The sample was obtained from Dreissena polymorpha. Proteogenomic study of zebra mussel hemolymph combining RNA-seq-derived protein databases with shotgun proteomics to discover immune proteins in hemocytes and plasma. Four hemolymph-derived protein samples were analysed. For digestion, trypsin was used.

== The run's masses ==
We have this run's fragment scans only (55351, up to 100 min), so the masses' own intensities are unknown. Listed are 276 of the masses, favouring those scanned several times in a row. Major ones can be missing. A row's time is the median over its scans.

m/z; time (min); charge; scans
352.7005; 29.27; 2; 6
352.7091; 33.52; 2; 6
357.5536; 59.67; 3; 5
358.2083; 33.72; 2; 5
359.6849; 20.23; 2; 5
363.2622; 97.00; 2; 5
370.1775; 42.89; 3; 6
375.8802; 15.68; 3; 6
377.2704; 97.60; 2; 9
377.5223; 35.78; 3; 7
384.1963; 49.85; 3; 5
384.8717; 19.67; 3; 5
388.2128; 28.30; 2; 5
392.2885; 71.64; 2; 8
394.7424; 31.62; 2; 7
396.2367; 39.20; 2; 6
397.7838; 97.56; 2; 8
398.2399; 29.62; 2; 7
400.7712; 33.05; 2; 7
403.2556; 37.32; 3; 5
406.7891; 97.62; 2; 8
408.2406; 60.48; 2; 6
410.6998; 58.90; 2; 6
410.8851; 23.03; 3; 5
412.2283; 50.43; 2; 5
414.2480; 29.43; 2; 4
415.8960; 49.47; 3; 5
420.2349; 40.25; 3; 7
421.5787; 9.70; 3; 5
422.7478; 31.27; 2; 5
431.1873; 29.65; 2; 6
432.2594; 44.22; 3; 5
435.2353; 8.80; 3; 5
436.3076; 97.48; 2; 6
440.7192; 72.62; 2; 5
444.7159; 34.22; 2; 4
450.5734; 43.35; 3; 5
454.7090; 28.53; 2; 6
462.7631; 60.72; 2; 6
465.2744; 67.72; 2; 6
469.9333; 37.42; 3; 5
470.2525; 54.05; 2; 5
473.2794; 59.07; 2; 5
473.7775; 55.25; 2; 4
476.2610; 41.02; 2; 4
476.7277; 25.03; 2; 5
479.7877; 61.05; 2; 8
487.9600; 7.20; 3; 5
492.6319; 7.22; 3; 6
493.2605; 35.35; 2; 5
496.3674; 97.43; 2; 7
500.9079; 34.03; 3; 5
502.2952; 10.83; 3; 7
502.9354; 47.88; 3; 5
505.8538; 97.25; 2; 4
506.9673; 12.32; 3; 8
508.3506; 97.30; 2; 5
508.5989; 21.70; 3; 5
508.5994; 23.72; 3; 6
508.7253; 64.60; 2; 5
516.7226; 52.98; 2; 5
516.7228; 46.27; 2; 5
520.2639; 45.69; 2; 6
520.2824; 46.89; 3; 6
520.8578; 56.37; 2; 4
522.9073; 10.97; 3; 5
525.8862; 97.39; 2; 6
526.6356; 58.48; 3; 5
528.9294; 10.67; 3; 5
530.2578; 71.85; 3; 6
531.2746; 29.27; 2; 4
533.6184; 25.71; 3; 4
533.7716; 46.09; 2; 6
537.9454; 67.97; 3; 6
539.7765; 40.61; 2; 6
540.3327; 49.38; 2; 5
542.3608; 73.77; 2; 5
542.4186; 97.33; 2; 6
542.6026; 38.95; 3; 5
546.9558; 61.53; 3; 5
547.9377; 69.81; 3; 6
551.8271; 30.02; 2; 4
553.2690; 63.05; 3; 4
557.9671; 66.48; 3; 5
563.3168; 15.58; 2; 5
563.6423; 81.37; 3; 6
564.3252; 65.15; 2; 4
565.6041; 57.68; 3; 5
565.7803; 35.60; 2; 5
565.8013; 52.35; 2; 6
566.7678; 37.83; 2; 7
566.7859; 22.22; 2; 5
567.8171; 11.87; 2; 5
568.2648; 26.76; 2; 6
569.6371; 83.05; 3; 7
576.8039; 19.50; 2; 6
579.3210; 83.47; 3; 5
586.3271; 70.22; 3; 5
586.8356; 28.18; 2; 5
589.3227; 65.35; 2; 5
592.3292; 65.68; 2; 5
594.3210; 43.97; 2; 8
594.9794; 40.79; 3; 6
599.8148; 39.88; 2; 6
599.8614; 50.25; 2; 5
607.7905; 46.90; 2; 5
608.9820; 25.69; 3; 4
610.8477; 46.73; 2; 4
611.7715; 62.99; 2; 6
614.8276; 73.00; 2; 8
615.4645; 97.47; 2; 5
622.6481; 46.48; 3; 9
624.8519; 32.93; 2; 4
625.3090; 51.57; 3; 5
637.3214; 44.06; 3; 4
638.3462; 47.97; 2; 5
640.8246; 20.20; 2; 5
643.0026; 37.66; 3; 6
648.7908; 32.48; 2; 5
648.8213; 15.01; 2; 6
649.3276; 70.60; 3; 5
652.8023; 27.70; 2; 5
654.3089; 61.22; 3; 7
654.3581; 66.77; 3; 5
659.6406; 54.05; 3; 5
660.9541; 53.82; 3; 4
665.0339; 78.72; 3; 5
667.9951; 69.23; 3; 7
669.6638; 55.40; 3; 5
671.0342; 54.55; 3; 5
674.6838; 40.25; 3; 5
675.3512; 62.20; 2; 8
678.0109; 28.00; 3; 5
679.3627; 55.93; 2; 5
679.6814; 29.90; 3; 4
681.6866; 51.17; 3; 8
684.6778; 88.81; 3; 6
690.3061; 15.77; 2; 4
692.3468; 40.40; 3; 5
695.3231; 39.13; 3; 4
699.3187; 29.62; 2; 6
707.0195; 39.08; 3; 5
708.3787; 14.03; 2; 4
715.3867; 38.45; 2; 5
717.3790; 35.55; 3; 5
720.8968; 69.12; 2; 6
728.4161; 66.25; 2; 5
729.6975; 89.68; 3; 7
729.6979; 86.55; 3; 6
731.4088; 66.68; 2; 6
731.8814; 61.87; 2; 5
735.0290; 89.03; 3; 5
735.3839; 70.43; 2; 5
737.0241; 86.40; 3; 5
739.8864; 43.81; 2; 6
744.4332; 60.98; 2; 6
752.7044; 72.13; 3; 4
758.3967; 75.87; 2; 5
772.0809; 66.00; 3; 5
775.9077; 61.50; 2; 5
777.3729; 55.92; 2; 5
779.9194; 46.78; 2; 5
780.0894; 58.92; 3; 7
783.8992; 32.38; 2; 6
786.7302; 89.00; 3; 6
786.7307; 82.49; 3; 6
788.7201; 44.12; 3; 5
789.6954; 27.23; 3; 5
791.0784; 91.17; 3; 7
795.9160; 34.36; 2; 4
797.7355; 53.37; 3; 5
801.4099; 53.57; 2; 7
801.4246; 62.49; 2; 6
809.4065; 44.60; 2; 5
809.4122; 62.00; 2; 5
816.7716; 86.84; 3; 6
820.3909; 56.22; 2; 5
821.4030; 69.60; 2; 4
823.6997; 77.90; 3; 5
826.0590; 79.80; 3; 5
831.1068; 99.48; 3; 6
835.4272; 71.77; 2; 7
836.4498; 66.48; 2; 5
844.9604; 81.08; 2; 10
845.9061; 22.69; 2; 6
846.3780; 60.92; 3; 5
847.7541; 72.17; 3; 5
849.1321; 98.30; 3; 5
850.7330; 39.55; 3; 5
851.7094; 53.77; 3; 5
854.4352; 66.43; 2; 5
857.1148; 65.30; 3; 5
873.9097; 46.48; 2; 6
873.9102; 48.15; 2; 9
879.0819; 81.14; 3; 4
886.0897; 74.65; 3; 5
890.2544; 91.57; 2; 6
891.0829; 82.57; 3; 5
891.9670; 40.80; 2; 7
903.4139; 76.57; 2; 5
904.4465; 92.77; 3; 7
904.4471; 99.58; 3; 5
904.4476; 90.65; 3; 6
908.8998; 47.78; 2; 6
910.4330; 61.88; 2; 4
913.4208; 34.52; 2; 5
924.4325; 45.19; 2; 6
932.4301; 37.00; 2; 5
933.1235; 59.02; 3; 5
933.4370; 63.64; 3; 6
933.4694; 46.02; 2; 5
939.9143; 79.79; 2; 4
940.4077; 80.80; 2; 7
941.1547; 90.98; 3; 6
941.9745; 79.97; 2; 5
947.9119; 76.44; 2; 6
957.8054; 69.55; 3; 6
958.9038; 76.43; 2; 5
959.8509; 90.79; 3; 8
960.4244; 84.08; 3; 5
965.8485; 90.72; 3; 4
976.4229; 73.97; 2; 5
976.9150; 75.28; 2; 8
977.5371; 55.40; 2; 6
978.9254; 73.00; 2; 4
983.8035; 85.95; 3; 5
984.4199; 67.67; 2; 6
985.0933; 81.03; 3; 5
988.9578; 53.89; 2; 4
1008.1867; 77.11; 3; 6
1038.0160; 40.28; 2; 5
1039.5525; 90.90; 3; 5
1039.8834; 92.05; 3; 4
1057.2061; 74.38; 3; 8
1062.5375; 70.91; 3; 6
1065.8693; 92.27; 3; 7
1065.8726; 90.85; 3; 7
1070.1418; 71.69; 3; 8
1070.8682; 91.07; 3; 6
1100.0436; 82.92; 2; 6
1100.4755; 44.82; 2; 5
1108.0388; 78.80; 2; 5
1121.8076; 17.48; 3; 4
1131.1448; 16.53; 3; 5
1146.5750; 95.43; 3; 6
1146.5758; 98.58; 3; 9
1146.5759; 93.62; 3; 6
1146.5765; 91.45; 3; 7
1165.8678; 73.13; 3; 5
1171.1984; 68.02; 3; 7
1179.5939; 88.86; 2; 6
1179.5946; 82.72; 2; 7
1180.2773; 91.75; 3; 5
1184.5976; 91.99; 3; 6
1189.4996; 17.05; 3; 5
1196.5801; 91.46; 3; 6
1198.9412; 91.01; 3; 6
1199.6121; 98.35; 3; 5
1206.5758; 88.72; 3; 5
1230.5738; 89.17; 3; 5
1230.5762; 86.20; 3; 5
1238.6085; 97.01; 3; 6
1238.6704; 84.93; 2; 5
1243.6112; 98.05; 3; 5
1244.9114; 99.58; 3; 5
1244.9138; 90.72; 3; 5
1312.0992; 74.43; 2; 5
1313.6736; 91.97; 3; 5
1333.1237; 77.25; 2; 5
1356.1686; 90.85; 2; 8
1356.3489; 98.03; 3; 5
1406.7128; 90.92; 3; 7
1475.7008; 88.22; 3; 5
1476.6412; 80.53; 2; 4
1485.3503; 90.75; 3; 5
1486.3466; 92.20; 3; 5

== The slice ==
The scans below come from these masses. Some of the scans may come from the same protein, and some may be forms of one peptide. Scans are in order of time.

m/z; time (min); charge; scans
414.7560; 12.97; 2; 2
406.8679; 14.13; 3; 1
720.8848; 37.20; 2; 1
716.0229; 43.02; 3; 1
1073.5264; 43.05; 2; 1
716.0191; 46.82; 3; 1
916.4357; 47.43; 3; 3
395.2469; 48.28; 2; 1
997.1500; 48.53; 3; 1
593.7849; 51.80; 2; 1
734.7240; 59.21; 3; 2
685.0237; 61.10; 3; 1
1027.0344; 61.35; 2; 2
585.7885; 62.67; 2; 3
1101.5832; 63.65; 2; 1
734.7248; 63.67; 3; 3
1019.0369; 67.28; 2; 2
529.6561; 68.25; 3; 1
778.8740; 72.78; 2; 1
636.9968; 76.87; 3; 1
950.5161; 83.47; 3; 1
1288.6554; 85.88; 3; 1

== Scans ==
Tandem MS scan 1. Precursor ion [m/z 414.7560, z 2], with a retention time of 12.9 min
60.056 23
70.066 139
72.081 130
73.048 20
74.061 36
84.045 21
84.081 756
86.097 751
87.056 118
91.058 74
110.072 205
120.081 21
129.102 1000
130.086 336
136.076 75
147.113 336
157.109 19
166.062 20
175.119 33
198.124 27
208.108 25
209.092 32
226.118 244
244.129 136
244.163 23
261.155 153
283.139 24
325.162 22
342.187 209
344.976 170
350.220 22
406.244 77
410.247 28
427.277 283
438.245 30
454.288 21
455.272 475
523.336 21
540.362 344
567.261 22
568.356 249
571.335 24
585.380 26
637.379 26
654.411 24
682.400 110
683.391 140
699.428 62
Putative IDs:
1. RGQLLNK | tentative, 55%
2. other | tentative, 45%
Protein: Omega-crystallin (DPMN_143512, A0A9D4GGH5), if the peptide is right
Ions assigned: Imm-Q-NH3 at 84.045; Imm-K-NH3 at 84.081; Imm-L/I at 86.097; Imm-N at 87.056; y1-H2O at 129.102; y1-NH3 at 130.086; y1 at 147.113; y2-NH3 at 244.129; y4++ at 244.163; y2 at 261.155; b3-NH3 at 325.162; b3 at 342.187; p-NH3++ at 406.244; a4 at 427.277; b4-NH3 at 438.245; b4 at 455.272; a5 at 540.362; b5 at 568.356; b6 at 682.400

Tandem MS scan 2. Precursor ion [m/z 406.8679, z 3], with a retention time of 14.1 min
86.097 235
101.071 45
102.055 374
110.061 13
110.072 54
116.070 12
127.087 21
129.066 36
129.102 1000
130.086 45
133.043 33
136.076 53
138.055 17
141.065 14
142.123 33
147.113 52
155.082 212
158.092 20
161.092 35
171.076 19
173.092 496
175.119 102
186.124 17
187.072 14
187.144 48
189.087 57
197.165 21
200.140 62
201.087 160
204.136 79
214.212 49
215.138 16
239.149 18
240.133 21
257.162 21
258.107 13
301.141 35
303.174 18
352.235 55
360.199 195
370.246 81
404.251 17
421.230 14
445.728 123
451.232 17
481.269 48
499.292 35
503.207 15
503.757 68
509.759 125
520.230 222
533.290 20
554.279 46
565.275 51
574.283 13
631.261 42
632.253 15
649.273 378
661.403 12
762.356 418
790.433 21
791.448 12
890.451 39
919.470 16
Putative IDs:
1. AEGAKLEC(cam)GGAR | firm, 99%
Protein: Omega-crystallin (DPMN_143512, A0A9D4GGH5)
Ions assigned: Imm-L/I at 86.097; int(GA-CO) at 101.071; Imm-E at 102.055; int(GA) at 129.066; Imm-C(cam) at 133.043; y1-NH3 at 158.092; a2 at 173.092; y1 at 175.119; int(EG) at 187.072; int(AK) at 200.140; b2 at 201.087; int(GAK) at 257.162; b3 at 258.107; y3 at 303.174; y4 at 360.199; int(GAKL) at 370.246; y8++ at 445.728; y5-NH3 at 503.207; y10++ at 509.759; y5 at 520.230; y11-H2O++ at 565.275; y11++ at 574.283; y6-H2O at 631.261; y6 at 649.273; y7 at 762.356; y8 at 890.451
Another precursor seems to contribute: LTSEEKETVGK/3 at m/z 407.55, with y1 at 147.113; y2 at 204.136; b2 at 215.138; y4 at 404.251; y5 at 533.290; y7 at 790.433; y8 at 919.470

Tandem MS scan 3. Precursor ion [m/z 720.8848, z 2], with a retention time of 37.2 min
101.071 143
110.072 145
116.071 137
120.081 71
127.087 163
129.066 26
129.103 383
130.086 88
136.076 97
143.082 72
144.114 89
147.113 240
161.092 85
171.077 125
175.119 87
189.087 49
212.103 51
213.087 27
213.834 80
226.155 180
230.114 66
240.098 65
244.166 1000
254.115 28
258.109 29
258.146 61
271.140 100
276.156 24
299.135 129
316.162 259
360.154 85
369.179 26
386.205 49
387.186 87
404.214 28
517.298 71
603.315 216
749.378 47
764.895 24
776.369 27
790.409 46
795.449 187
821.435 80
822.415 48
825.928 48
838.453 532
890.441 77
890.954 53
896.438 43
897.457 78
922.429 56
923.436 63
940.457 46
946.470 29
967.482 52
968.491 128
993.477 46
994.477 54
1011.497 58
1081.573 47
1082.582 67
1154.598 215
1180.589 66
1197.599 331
Putative IDs:
1. AK(carb)ARPVGDPFDPK | speculative, 35%
2. other | fair, 65%
Protein: Omega-crystallin (DPMN_143512, A0A9D4GGH5), if the peptide is right
Ions assigned: Imm-F at 120.081; y1-H2O at 129.103; y1-NH3 at 130.086; y1 at 147.113; y2-H2O at 226.155; y2 at 244.166; int(DPF) at 360.154; int(PVGD) at 369.179; y5 at 603.315; b8-NH3 at 821.435; b8 at 838.453; b10 at 1082.582; b11 at 1197.599

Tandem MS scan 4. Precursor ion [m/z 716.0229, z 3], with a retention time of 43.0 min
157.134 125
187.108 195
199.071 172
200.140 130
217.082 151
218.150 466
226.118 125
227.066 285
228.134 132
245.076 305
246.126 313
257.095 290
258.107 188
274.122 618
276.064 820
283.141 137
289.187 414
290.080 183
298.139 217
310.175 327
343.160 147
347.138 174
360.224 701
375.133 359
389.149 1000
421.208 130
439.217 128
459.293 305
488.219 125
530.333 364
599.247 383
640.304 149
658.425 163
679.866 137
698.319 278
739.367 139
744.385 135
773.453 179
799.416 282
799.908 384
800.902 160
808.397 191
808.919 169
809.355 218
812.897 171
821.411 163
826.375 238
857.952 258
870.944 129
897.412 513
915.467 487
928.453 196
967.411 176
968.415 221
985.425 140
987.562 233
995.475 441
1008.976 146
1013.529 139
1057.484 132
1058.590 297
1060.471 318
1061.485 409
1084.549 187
Putative IDs: no peptide assigned

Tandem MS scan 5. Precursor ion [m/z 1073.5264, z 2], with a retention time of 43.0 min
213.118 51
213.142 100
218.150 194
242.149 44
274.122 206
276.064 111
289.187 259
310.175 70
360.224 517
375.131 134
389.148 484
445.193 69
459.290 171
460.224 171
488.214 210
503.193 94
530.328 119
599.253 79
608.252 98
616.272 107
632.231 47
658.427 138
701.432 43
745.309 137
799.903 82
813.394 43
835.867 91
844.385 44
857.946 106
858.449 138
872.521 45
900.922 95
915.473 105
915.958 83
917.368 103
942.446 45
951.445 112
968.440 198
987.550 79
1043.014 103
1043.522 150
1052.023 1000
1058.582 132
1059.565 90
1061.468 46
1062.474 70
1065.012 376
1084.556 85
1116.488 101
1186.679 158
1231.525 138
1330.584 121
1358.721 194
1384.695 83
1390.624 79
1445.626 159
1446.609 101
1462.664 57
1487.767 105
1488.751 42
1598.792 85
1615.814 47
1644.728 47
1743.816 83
Putative IDs:
1. IC(cam)DVQEGDK(carb)ADVDKAVAAAK | tentative, 40%
2. IC(cam)DVQEGDKADVDK(carb)AVAAAK | speculative, 10%
3. other | tentative, 50%
These differ only in where the modification sits.
Protein: Omega-crystallin (DPMN_143512, A0A9D4GGH5), if the peptide is right
Ions assigned, taking the likeliest candidate: y2 at 218.150; int(AVA) at 242.149; b2 at 274.122; int(C(cam)D) at 276.064; y3 at 289.187; y4 at 360.224; int(C(cam)DV) at 375.131; b3 at 389.148; y5 at 459.290; a4 at 460.224; b4 at 488.214; int(C(cam)DVQ) at 503.193; y6 at 530.328; b5-NH3 at 599.253; b5 at 616.272; y7 at 658.427; b6 at 745.309; b15-NH3++ at 835.867; b15++ at 844.385; y9 at 872.521; b8 at 917.368; y10 at 987.550; y11 at 1058.582; p-NH3++ at 1065.012; y14-NH3 at 1384.695

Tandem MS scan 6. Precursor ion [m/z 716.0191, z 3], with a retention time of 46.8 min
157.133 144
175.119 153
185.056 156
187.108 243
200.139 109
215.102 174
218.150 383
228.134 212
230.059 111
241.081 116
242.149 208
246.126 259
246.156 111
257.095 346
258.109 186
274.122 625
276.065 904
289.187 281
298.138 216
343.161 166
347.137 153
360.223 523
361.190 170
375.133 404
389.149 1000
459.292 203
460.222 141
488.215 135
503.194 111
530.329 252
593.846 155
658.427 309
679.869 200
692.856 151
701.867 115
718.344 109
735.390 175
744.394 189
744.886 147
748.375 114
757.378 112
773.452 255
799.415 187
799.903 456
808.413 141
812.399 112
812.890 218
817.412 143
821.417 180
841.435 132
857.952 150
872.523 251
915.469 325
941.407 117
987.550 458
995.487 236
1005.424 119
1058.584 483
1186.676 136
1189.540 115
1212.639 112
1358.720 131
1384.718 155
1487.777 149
Putative IDs: none found

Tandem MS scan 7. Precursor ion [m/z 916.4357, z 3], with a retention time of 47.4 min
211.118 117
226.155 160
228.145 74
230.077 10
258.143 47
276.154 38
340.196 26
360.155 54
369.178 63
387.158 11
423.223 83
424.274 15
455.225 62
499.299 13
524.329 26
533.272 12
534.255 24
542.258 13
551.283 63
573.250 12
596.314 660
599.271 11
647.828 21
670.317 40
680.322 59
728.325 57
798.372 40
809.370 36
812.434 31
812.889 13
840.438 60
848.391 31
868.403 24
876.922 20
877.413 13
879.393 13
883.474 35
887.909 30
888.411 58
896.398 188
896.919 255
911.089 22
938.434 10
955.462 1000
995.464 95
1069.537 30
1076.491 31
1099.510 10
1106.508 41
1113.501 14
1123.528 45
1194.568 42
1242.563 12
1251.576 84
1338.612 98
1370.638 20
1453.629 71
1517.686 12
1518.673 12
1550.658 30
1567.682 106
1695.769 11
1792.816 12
Putative IDs:
1. ARPVGDPFDPKNDSGAQVSEEQFEK | firm, 99%
Protein: Omega-crystallin (DPMN_143512, A0A9D4GGH5)
Ions assigned: b2-NH3 at 211.118; int(PK) at 226.155; b2 at 228.145; int(ND) at 230.077; y2-H2O at 258.143; y2 at 276.154; int(PKN) at 340.196; int(DPF) at 360.155; int(PVGD) at 369.178; y3 at 423.223; int(DPKN) at 455.225; y4-H2O at 533.272; y4-NH3 at 534.255; int(PKNDS) at 542.258; y4 at 551.283; b6 at 596.314; b12++ at 647.828; y5 at 680.322; y6 at 809.370; a8 at 812.434; b16++ at 812.889; b8 at 840.438; y15++ at 848.391; b17-NH3++ at 868.403; b17++ at 876.922; y16-H2O++ at 887.909; y16-NH3++ at 888.411; y7 at 896.398; y16++ at 896.919; b9-NH3 at 938.434; b9 at 955.462; y8 at 995.464; y19++ at 1076.491; y9-NH3 at 1106.508; y9 at 1123.528; y10 at 1194.568; y11 at 1251.576; y12 at 1338.612; y13 at 1453.629; y14-NH3 at 1550.658; y14 at 1567.682; y15 at 1695.769; y16 at 1792.816

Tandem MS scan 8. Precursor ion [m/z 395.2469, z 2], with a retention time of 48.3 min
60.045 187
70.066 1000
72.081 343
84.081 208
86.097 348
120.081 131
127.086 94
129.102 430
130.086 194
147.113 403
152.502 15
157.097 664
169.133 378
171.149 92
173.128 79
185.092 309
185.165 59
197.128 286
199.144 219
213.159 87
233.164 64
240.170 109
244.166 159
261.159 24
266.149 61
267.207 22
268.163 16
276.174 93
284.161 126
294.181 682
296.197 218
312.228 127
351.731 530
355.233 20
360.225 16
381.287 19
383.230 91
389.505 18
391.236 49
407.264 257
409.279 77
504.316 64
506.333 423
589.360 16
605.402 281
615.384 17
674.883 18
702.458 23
Putative IDs:
1. SPVVIFK | firm, 99%
Protein: Omega-crystallin (DPMN_143512, A0A9D4GGH5)
Ions assigned: a1 at 60.045; Imm-P at 70.066; Imm-V at 72.081; Imm-K-NH3 at 84.081; Imm-L/I at 86.097; Imm-F at 120.081; y1-H2O at 129.102; y1-NH3 at 130.086; y1 at 147.113; a2 at 157.097; int(PV-CO) at 169.133; int(VV-CO) at 171.149; b2 at 185.092; int(VI-CO) at 185.165; int(PV) at 197.128; int(VV) at 199.144; int(VI) at 213.159; int(IF-CO) at 233.164; int(IF) at 261.159; b3-H2O at 266.149; b3 at 284.161; y2 at 294.181; int(PVV) at 296.197; int(VVI) at 312.228; y6++ at 351.731; a4 at 355.233; int(VIF) at 360.225; b4 at 383.230; y3 at 407.264; int(PVVI) at 409.279; y4 at 506.333; y5 at 605.402; y6 at 702.458

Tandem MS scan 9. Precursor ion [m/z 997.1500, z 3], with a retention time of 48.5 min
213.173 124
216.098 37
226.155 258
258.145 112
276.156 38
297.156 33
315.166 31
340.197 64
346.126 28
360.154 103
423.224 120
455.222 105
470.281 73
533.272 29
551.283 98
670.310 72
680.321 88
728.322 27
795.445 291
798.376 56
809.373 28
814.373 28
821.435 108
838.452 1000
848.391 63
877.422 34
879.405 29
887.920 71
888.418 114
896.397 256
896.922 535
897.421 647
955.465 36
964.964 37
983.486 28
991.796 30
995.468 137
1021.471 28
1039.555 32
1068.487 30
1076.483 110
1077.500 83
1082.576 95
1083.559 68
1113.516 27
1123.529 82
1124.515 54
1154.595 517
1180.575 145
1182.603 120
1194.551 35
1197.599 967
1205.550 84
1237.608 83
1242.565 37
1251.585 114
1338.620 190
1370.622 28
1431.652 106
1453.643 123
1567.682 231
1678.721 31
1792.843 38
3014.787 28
Relative to scan 7, the neutral mass is about 242.14 Da heavier. The peaks in common include that scan's y11, y12, y13, y14, y15++, y16, y16++ and y19++. Moved by the same mass: scan 7's b2 to 470.281 (b4 here), b6 to 838.452 (b8 here), b8 to 1082.576 (b10 here), b9 to 1197.599 (b11 here).
Putative IDs:
1. AK(carb)ARPVGDPFDPKNDSGAQVSEEQFEK | fair, 80%
2. (carb)-AKARPVGDPFDPKNDSGAQVSEEQFEK | speculative, 10%
These differ only in where the modification sits.
Protein: Omega-crystallin (DPMN_143512, A0A9D4GGH5)
Ions assigned, taking the likeliest candidate: int(SGA) at 216.098; int(PK) at 226.155; y2-H2O at 258.145; y2 at 276.156; b3-NH3 at 297.156; int(QVS) at 315.166; int(PKN) at 340.197; int(SEE) at 346.126; int(DPF) at 360.154; y3 at 423.224; int(DPKN) at 455.222; b4 at 470.281; y4-H2O at 533.272; y4 at 551.283; y5 at 680.321; y6 at 809.373; b8-NH3 at 821.435; b8 at 838.452; y15++ at 848.391; y16-H2O++ at 887.920; y16-NH3++ at 888.418; y7 at 896.397; y16++ at 896.922; y16++ iso1 at 897.421; y8 at 995.468; y19++ at 1076.483; b10 at 1082.576; y9 at 1123.529; b11-NH3 at 1180.575; y10 at 1194.551; b11 at 1197.599; y11 at 1251.585; y12 at 1338.620; y13 at 1453.643; y14 at 1567.682; y16 at 1792.843

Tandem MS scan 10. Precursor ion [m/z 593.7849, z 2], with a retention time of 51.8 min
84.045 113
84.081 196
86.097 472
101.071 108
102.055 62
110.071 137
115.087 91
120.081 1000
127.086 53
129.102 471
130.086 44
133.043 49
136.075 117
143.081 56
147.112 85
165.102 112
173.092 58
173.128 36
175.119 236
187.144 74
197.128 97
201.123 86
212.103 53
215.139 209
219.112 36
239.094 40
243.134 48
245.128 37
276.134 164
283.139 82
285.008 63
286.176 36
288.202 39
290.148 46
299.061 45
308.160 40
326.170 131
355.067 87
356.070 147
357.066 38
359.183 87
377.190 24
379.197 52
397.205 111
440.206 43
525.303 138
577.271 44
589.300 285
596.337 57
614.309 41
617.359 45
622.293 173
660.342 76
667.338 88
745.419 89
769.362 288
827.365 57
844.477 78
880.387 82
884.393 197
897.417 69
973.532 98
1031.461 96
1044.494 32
Putative IDs:
1. AAFQFGSTW(ox)R | good, 90%
Protein: Omega-crystallin (DPMN_143512, A0A9D4GGH5)
Ions assigned: Imm-Q-NH3 at 84.045; Imm-Q at 101.071; a2 at 115.087; Imm-F at 120.081; b2 at 143.081; y1 at 175.119; b3 at 290.148; y2-H2O at 359.183; y2 at 377.190; y7-H2O++ at 440.206; b6 at 622.293; y6 at 769.362; y7-NH3 at 880.387; y7 at 897.417; y8 at 1044.494

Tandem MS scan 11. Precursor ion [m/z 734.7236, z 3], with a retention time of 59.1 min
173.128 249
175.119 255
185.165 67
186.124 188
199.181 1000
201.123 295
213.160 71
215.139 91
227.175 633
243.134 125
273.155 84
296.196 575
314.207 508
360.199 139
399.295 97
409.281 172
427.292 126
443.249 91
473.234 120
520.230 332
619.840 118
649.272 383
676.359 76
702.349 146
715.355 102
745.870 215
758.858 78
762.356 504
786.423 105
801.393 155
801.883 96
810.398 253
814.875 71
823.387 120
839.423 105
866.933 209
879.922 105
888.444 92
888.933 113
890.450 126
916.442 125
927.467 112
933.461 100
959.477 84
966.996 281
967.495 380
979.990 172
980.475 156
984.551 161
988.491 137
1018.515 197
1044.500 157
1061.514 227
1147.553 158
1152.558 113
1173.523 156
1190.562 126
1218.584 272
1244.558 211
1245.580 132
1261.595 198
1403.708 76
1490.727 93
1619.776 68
Putative IDs: no confident match

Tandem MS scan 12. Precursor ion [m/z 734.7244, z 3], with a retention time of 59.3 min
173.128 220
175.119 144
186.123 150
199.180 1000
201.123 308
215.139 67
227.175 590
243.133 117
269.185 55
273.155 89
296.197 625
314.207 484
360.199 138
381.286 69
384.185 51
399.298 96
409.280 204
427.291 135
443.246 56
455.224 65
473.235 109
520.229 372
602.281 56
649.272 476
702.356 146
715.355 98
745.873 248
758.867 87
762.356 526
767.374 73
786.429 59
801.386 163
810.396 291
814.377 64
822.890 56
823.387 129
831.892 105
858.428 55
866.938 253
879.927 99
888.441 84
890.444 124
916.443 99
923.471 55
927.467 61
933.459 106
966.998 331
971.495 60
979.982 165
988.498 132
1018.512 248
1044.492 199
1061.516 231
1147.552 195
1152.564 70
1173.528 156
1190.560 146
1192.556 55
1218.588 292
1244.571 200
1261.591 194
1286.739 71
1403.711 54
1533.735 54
Putative IDs: no confident match

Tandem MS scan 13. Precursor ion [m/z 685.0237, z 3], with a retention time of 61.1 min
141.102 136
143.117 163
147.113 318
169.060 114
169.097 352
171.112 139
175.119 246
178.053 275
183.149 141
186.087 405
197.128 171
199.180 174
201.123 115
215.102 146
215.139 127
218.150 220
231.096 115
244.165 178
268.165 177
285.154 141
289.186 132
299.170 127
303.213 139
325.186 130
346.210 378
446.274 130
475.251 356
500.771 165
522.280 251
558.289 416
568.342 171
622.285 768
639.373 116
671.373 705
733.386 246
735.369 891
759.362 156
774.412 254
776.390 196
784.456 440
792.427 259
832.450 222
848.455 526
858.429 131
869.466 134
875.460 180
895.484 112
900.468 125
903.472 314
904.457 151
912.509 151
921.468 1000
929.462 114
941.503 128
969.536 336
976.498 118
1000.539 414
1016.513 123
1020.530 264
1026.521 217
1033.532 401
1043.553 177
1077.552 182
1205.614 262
Putative IDs:
1. KVAFTGSTEVGQLIM(ox)EGAAK | firm, 99%
Protein: Omega-crystallin (DPMN_143512, A0A9D4GGH5)
Ions assigned: b3-H2O++ at 141.102; int(VA-CO) at 143.117; y1 at 147.113; int(VA) at 171.112; int(GQ) at 186.087; y2-NH3 at 201.123; y2 at 218.150; int(TE) at 231.096; int(VGQ) at 285.154; y3 at 289.186; int(GQL) at 299.170; y4 at 346.210; b4 at 446.274; y5 at 475.251; y11-NH3++ at 558.289; y6 at 622.285; y7-CH4SO at 671.373; y7 at 735.369; b8-H2O at 774.412; y8-CH4SO at 784.456; b8 at 792.427; y8 at 848.455; y9-CH4SO at 912.509; b9 at 921.468; y10-CH4SO at 969.536; y9 at 976.498; y10-NH3 at 1016.513; b10 at 1020.530; y10 at 1033.532; b11 at 1077.552; b12 at 1205.614

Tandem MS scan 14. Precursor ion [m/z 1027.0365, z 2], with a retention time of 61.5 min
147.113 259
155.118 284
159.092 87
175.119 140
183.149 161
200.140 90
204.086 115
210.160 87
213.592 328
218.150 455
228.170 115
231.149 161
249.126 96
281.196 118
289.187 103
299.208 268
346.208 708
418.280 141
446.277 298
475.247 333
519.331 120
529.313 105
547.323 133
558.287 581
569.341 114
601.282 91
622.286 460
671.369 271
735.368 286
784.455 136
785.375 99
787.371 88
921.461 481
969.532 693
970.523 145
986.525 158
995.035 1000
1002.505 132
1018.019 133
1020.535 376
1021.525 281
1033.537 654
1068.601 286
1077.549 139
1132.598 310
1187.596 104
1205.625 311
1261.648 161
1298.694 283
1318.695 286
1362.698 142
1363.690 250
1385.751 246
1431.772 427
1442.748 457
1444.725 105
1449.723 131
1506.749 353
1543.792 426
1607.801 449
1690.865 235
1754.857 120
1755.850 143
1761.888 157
Same neutral mass as scan 13, in a different charge state and at about the same time. The peaks in common include scan 13's y1, y2, y3, y4, y5, y6, y7 and y10.
Putative IDs:
1. KVAFTGSTEVGQLIM(ox)EGAAK | firm, 99%
Protein: Omega-crystallin (DPMN_143512, A0A9D4GGH5)
Ions assigned: y1 at 147.113; y2-H2O at 200.140; b2-H2O at 210.160; y2 at 218.150; b2 at 228.170; b3-H2O at 281.196; y3 at 289.187; b3 at 299.208; y4 at 346.208; a4 at 418.280; b4 at 446.277; y5 at 475.247; a5 at 519.331; b5-H2O at 529.313; b5 at 547.323; y11-NH3++ at 558.287; y6 at 622.286; y7-CH4SO at 671.369; y7 at 735.368; y8-CH4SO at 784.455; b9 at 921.461; y10-CH4SO at 969.532; p-CH4SO++ at 995.035; p-H2O++ at 1018.019; b10 at 1020.535; y10 at 1033.537; y11-CH4SO at 1068.601; b11 at 1077.549; y11 at 1132.598; b12-H2O at 1187.596; b12 at 1205.625; y12 at 1261.648; y13-CH4SO at 1298.694; b13 at 1318.695; y13 at 1362.698; b14 at 1431.772; y15-CH4SO at 1442.748; y14 at 1449.723; y15 at 1506.749; y16-CH4SO at 1543.792; y16 at 1607.801; y17-CH4SO at 1690.865; y17 at 1754.857; y17 iso1 at 1755.850

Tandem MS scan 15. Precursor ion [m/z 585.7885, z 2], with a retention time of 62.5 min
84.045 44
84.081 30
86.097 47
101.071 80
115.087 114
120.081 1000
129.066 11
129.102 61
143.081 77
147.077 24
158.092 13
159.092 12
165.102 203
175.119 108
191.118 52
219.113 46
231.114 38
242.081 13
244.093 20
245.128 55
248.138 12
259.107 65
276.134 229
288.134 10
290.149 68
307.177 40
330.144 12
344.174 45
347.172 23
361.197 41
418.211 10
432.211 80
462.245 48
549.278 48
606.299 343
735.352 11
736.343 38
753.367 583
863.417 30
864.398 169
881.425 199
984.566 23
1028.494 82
Relative to scan 10, this peptide measures about 15.99 Da lighter. Recurring here: that scan's b2, b3 and y1. Shifted by that mass: that scan's y2 to 361.197, y6 to 753.367, y7 to 881.425, y8 to 1028.494.
Putative IDs:
1. AAFQFGSTWR | firm, 99%
Protein: Omega-crystallin (DPMN_143512, A0A9D4GGH5)
Ions assigned: Imm-Q-NH3 at 84.045; Imm-Q at 101.071; a2 at 115.087; Imm-F at 120.081; b2 at 143.081; y1-NH3 at 158.092; Imm-W at 159.092; y1 at 175.119; int(AF-CO) at 191.118; int(AF) at 219.113; int(FQ-CO) at 248.138; int(FQ) at 276.134; int(TW) at 288.134; b3 at 290.149; y2-NH3 at 344.174; int(AFQ) at 347.172; y2 at 361.197; b4 at 418.211; y7-H2O++ at 432.211; y3 at 462.245; y4 at 549.278; y5 at 606.299; y6-H2O at 735.352; y6-NH3 at 736.343; y6 at 753.367; y7-H2O at 863.417; y7-NH3 at 864.398; y7 at 881.425; y8 at 1028.494

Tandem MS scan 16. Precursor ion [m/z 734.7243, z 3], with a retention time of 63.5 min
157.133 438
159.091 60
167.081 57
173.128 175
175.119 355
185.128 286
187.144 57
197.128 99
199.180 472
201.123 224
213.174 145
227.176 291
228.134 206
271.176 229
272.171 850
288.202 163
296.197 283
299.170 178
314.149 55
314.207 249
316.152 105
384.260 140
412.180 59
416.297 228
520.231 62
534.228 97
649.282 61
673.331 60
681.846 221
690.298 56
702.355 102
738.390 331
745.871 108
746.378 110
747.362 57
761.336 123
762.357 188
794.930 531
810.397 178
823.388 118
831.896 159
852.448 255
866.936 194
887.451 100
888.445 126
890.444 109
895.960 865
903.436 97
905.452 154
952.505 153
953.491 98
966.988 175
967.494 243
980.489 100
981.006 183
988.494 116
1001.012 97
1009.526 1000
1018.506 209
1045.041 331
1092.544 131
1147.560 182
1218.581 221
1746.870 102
Putative IDs: no reliable match

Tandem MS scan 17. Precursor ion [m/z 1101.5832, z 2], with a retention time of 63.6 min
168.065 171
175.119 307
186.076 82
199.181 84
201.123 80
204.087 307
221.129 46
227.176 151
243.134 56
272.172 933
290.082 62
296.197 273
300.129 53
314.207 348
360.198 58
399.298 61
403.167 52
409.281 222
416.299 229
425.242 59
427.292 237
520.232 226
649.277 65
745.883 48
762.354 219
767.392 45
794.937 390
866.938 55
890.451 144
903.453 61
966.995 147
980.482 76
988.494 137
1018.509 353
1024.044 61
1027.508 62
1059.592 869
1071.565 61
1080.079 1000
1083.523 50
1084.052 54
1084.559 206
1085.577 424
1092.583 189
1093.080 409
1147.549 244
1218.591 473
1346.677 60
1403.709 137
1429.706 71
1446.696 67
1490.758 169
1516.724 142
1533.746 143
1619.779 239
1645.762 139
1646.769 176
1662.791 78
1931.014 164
Putative IDs: unidentified

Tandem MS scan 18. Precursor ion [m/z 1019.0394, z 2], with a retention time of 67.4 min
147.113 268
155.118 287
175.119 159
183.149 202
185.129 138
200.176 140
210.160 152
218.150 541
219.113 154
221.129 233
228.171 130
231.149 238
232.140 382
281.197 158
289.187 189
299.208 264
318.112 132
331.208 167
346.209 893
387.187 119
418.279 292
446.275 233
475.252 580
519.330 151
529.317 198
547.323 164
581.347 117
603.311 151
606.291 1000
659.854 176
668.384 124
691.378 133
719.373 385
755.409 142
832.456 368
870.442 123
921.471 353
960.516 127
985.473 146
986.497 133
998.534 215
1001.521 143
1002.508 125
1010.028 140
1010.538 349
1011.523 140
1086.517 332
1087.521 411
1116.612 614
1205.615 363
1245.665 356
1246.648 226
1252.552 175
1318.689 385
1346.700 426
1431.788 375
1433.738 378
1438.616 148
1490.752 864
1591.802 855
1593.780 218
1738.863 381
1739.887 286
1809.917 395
Relative to scan 13, the neutral mass is about 15.99 Da lighter. The peaks in common include that scan's b4, b9, b12, y1, y2, y3, y4 and y5. Moved by the same mass: scan 13's y6 to 606.291, y7 to 719.373, y8 to 832.456, y9 to 960.516.
Putative IDs:
1. KVAFTGSTEVGQLIMEGAAK | firm, 98%
Protein: Omega-crystallin (DPMN_143512, A0A9D4GGH5)
Ions assigned: y1 at 147.113; a2 at 200.176; b2-H2O at 210.160; y2 at 218.150; int(AF) at 219.113; b2 at 228.171; b3-H2O at 281.197; y3 at 289.187; b3 at 299.208; int(MEG) at 318.112; y4 at 346.209; int(TEVG) at 387.187; a4 at 418.279; b4 at 446.275; y5 at 475.252; a5 at 519.330; b5-H2O at 529.317; b5 at 547.323; b12++ at 603.311; y6 at 606.291; b13++ at 659.854; b7 at 691.378; y7 at 719.373; y8 at 832.456; b9 at 921.471; y9 at 960.516; p-H2O++ at 1010.028; y11 at 1116.612; b12 at 1205.615; b13 at 1318.689; y13 at 1346.700; b14 at 1431.788; y14 at 1433.738; y15 at 1490.752; y16 at 1591.802; y17 at 1738.863; y18 at 1809.917

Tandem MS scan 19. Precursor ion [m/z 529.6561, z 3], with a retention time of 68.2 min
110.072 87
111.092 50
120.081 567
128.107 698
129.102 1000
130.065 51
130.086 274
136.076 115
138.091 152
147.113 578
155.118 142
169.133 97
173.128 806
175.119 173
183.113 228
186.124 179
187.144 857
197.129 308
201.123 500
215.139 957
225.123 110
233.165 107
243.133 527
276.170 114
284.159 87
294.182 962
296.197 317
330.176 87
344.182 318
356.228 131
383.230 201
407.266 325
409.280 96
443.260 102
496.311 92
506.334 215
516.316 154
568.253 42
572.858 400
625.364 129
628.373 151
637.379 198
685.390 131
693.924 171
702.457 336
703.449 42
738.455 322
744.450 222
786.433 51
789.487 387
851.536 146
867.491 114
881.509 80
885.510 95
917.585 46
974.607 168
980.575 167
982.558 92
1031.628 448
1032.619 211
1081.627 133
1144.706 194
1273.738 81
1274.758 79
Relative to scan 8, this peptide measures about 797.47 Da heavier. Shared peaks include scan 8's y1, y2, y3, y4 and y6. Moved by the same mass: scan 8's b2 to 982.558 (b10 here), b3 to 1081.627 (b11 here).
Putative IDs:
1. VTLELGGKSPVVIFK | firm, 99%
Protein: Omega-crystallin (DPMN_143512, A0A9D4GGH5)
Ions assigned: Imm-F at 120.081; y1-H2O at 129.102; y1-NH3 at 130.086; y1 at 147.113; int(PV-CO) at 169.133; a2 at 173.128; b2-H2O at 183.113; int(GK) at 186.124; int(TL-CO) at 187.144; int(PV) at 197.129; b2 at 201.123; int(TL) at 215.139; int(LE-H2O) at 225.123; int(LE) at 243.133; y2-H2O at 276.170; int(SPV) at 284.159; y2 at 294.182; b3-H2O at 296.197; int(GGKS) at 330.176; int(TLE) at 344.182; int(LGGK) at 356.228; int(SPVV) at 383.230; y3 at 407.266; int(PVVI) at 409.280; b9++ at 443.260; y4 at 506.334; y10++ at 516.316; y11++ at 572.858; y12-H2O++ at 628.373; y12++ at 637.379; y13++ at 693.924; y6 at 702.457; y14++ at 744.450; y7 at 789.487; b9-H2O at 867.491; b9 at 885.510; y8 at 917.585; y9 at 974.607; b10 at 982.558; y10 at 1031.628; b11 at 1081.627; y11 at 1144.706

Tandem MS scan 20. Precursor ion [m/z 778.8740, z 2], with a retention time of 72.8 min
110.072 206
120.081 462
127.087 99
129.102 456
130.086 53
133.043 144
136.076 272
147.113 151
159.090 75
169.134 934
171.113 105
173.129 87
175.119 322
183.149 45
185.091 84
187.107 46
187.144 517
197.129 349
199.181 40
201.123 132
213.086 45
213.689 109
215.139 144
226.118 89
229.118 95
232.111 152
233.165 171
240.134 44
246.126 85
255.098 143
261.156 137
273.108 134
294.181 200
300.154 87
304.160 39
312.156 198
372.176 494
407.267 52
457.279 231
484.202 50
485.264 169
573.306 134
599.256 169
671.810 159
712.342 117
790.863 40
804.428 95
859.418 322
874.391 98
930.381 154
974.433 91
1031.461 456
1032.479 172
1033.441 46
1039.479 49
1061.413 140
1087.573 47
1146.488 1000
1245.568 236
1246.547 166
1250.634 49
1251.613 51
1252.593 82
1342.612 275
Putative IDs:
1. TIPVDGDFLC(cam)YTR | firm, 99%
Protein: a variant or close relative of Omega-crystallin (DPMN_143512, A0A9D4GGH5)
Ions assigned: Imm-F at 120.081; Imm-C(cam) at 133.043; Imm-Y at 136.076; y1 at 175.119; a2 at 187.144; b2-H2O at 197.129; b2 at 215.139; b3-H2O at 294.181; int(PVD) at 312.156; int(PVDGD) at 484.202; y4 at 599.256; y11++ at 671.810; y5 at 712.342; y6 at 859.418; y7 at 974.433; y8 at 1031.461; y9 at 1146.488; y10 at 1245.568; y11 at 1342.612

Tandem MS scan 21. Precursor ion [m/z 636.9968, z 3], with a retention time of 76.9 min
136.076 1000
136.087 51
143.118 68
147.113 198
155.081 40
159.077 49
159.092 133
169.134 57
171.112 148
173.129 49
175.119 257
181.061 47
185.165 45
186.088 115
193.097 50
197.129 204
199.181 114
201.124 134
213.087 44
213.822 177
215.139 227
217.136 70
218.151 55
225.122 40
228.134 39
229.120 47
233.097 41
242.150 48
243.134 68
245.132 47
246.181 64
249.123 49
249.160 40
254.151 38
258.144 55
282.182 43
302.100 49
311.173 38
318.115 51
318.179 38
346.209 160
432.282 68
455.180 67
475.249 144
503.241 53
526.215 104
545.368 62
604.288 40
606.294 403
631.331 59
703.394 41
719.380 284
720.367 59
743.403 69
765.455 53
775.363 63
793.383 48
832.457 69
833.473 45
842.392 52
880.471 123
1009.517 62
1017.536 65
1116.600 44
Compared with scan 18, the neutral mass is about 128.10 Da lighter. Shared peaks include scan 18's y1, y2, y4, y5, y6, y7, y8 and y11. Moved by the same mass: that scan's b3 to 171.112 (b2 here), b4 to 318.179 (b3 here), b9 to 793.383 (b8 here).
Putative IDs:
1. VAFTGSTEVGQLIMEGAAK | firm, 99%
Protein: Omega-crystallin (DPMN_143512, A0A9D4GGH5)
Ions assigned: a2 at 143.118; y1 at 147.113; b2 at 171.112; y2-NH3 at 201.124; y2 at 218.151; y5-H2O++ at 229.120; b3 at 318.179; y4 at 346.209; y5 at 475.249; y6 at 606.294; p-NH3+++ at 631.331; y7 at 719.380; b8-H2O at 775.363; b8 at 793.383; y8 at 832.457; y10 at 1017.536; y11 at 1116.600

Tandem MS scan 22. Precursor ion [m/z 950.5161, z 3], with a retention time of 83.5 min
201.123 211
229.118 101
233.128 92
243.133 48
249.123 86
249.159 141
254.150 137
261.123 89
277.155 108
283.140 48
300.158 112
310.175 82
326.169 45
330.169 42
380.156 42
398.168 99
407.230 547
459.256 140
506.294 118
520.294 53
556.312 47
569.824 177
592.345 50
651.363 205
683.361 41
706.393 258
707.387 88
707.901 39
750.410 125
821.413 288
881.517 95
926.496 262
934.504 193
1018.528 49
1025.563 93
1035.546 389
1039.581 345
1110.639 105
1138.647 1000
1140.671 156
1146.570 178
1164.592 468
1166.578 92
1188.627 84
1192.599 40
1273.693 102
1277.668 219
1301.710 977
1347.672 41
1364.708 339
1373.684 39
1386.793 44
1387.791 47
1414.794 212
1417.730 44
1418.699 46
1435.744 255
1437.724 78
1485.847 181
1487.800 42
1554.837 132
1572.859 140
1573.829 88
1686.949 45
Putative IDs:
1. LADLIERDIVYIASLETLDNGKPYK | firm, 99%
Protein: Omega-crystallin (DPMN_143512, A0A9D4GGH5)
Ions assigned: int(SL) at 201.123; int(DL) at 229.118; int(PY-CO) at 233.128; int(IE) at 243.133; int(YI-CO) at 249.159; int(PY) at 261.123; int(YI) at 277.155; b3 at 300.158; y2 at 310.175; int(SLE) at 330.169; y3 at 407.230; b9++ at 520.294; b10++ at 569.824; y5 at 592.345; b11++ at 651.363; y6 at 706.393; b12++ at 707.901; y7 at 821.413; b8 at 926.496; y8 at 934.504; y9-NH3 at 1018.528; y9 at 1035.546; b9 at 1039.581; b10 at 1138.647; y10-H2O at 1146.570; y10 at 1164.592; y11 at 1277.668; b11 at 1301.710; y12-NH3 at 1347.672; y12 at 1364.708; a12 at 1386.793; a12 iso1 at 1387.791; b12 at 1414.794; y13-H2O at 1417.730; y13-NH3 at 1418.699; y13 at 1435.744; b13 at 1485.847; b14-H2O at 1554.837; b14 at 1572.859

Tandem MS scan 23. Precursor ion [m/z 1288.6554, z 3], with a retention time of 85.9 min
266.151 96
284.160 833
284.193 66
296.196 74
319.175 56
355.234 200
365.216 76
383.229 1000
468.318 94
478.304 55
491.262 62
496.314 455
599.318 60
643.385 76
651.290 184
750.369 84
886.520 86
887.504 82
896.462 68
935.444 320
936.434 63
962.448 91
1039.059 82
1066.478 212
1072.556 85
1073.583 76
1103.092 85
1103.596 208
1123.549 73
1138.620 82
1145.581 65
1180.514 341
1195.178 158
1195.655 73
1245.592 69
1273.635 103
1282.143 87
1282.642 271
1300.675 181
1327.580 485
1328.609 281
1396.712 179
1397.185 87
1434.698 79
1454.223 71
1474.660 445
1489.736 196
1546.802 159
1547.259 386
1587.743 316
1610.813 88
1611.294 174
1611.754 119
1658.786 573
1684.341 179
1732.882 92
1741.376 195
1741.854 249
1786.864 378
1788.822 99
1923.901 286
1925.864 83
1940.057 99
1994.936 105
Putative IDs: unassigned

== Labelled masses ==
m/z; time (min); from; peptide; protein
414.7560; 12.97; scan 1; RGQLLNK (uncertain); Omega-crystallin (A0A9D4GGH5), if the peptide is right
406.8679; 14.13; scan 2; AEGAKLEC(cam)GGAR; Omega-crystallin (A0A9D4GGH5)
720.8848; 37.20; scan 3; AK(carb)ARPVGDPFDPK (only a guess); Omega-crystallin (A0A9D4GGH5), if the peptide is right
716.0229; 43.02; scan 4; not assigned; -
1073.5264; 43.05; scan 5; IC(cam)DVQEGDK(carb)ADVDKAVAAAK (only a guess); Omega-crystallin (A0A9D4GGH5), if the peptide is right
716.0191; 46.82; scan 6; not assigned; -
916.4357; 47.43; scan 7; ARPVGDPFDPKNDSGAQVSEEQFEK; Omega-crystallin (A0A9D4GGH5)
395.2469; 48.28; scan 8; SPVVIFK; Omega-crystallin (A0A9D4GGH5)
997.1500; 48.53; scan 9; AK(carb)ARPVGDPFDPKNDSGAQVSEEQFEK (site uncertain); Omega-crystallin (A0A9D4GGH5)
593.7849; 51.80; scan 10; AAFQFGSTW(ox)R; Omega-crystallin (A0A9D4GGH5)
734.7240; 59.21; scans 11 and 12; not assigned; -
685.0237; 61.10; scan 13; KVAFTGSTEVGQLIM(ox)EGAAK; Omega-crystallin (A0A9D4GGH5)
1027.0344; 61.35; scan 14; KVAFTGSTEVGQLIM(ox)EGAAK; Omega-crystallin (A0A9D4GGH5)
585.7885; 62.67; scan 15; AAFQFGSTWR; Omega-crystallin (A0A9D4GGH5)
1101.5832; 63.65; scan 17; not assigned; -
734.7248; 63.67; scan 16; not assigned; -
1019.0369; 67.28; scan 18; KVAFTGSTEVGQLIMEGAAK; Omega-crystallin (A0A9D4GGH5)
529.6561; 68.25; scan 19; VTLELGGKSPVVIFK; Omega-crystallin (A0A9D4GGH5)
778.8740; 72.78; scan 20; TIPVDGDFLC(cam)YTR; a variant or close relative of Omega-crystallin (A0A9D4GGH5)
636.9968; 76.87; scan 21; VAFTGSTEVGQLIMEGAAK; Omega-crystallin (A0A9D4GGH5)
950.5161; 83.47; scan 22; LADLIERDIVYIASLETLDNGKPYK; Omega-crystallin (A0A9D4GGH5)
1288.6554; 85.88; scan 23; not assigned; -

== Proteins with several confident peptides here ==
- Scans 2, 7, 8, 9, 10, 13, 14, 15, 18, 19, 20, 21 and 22: 10 peptides of Omega-crystallin (DPMN_143512, A0A9D4GGH5) or of its close relatives. Scans 1, 3 and 5 may belong here too.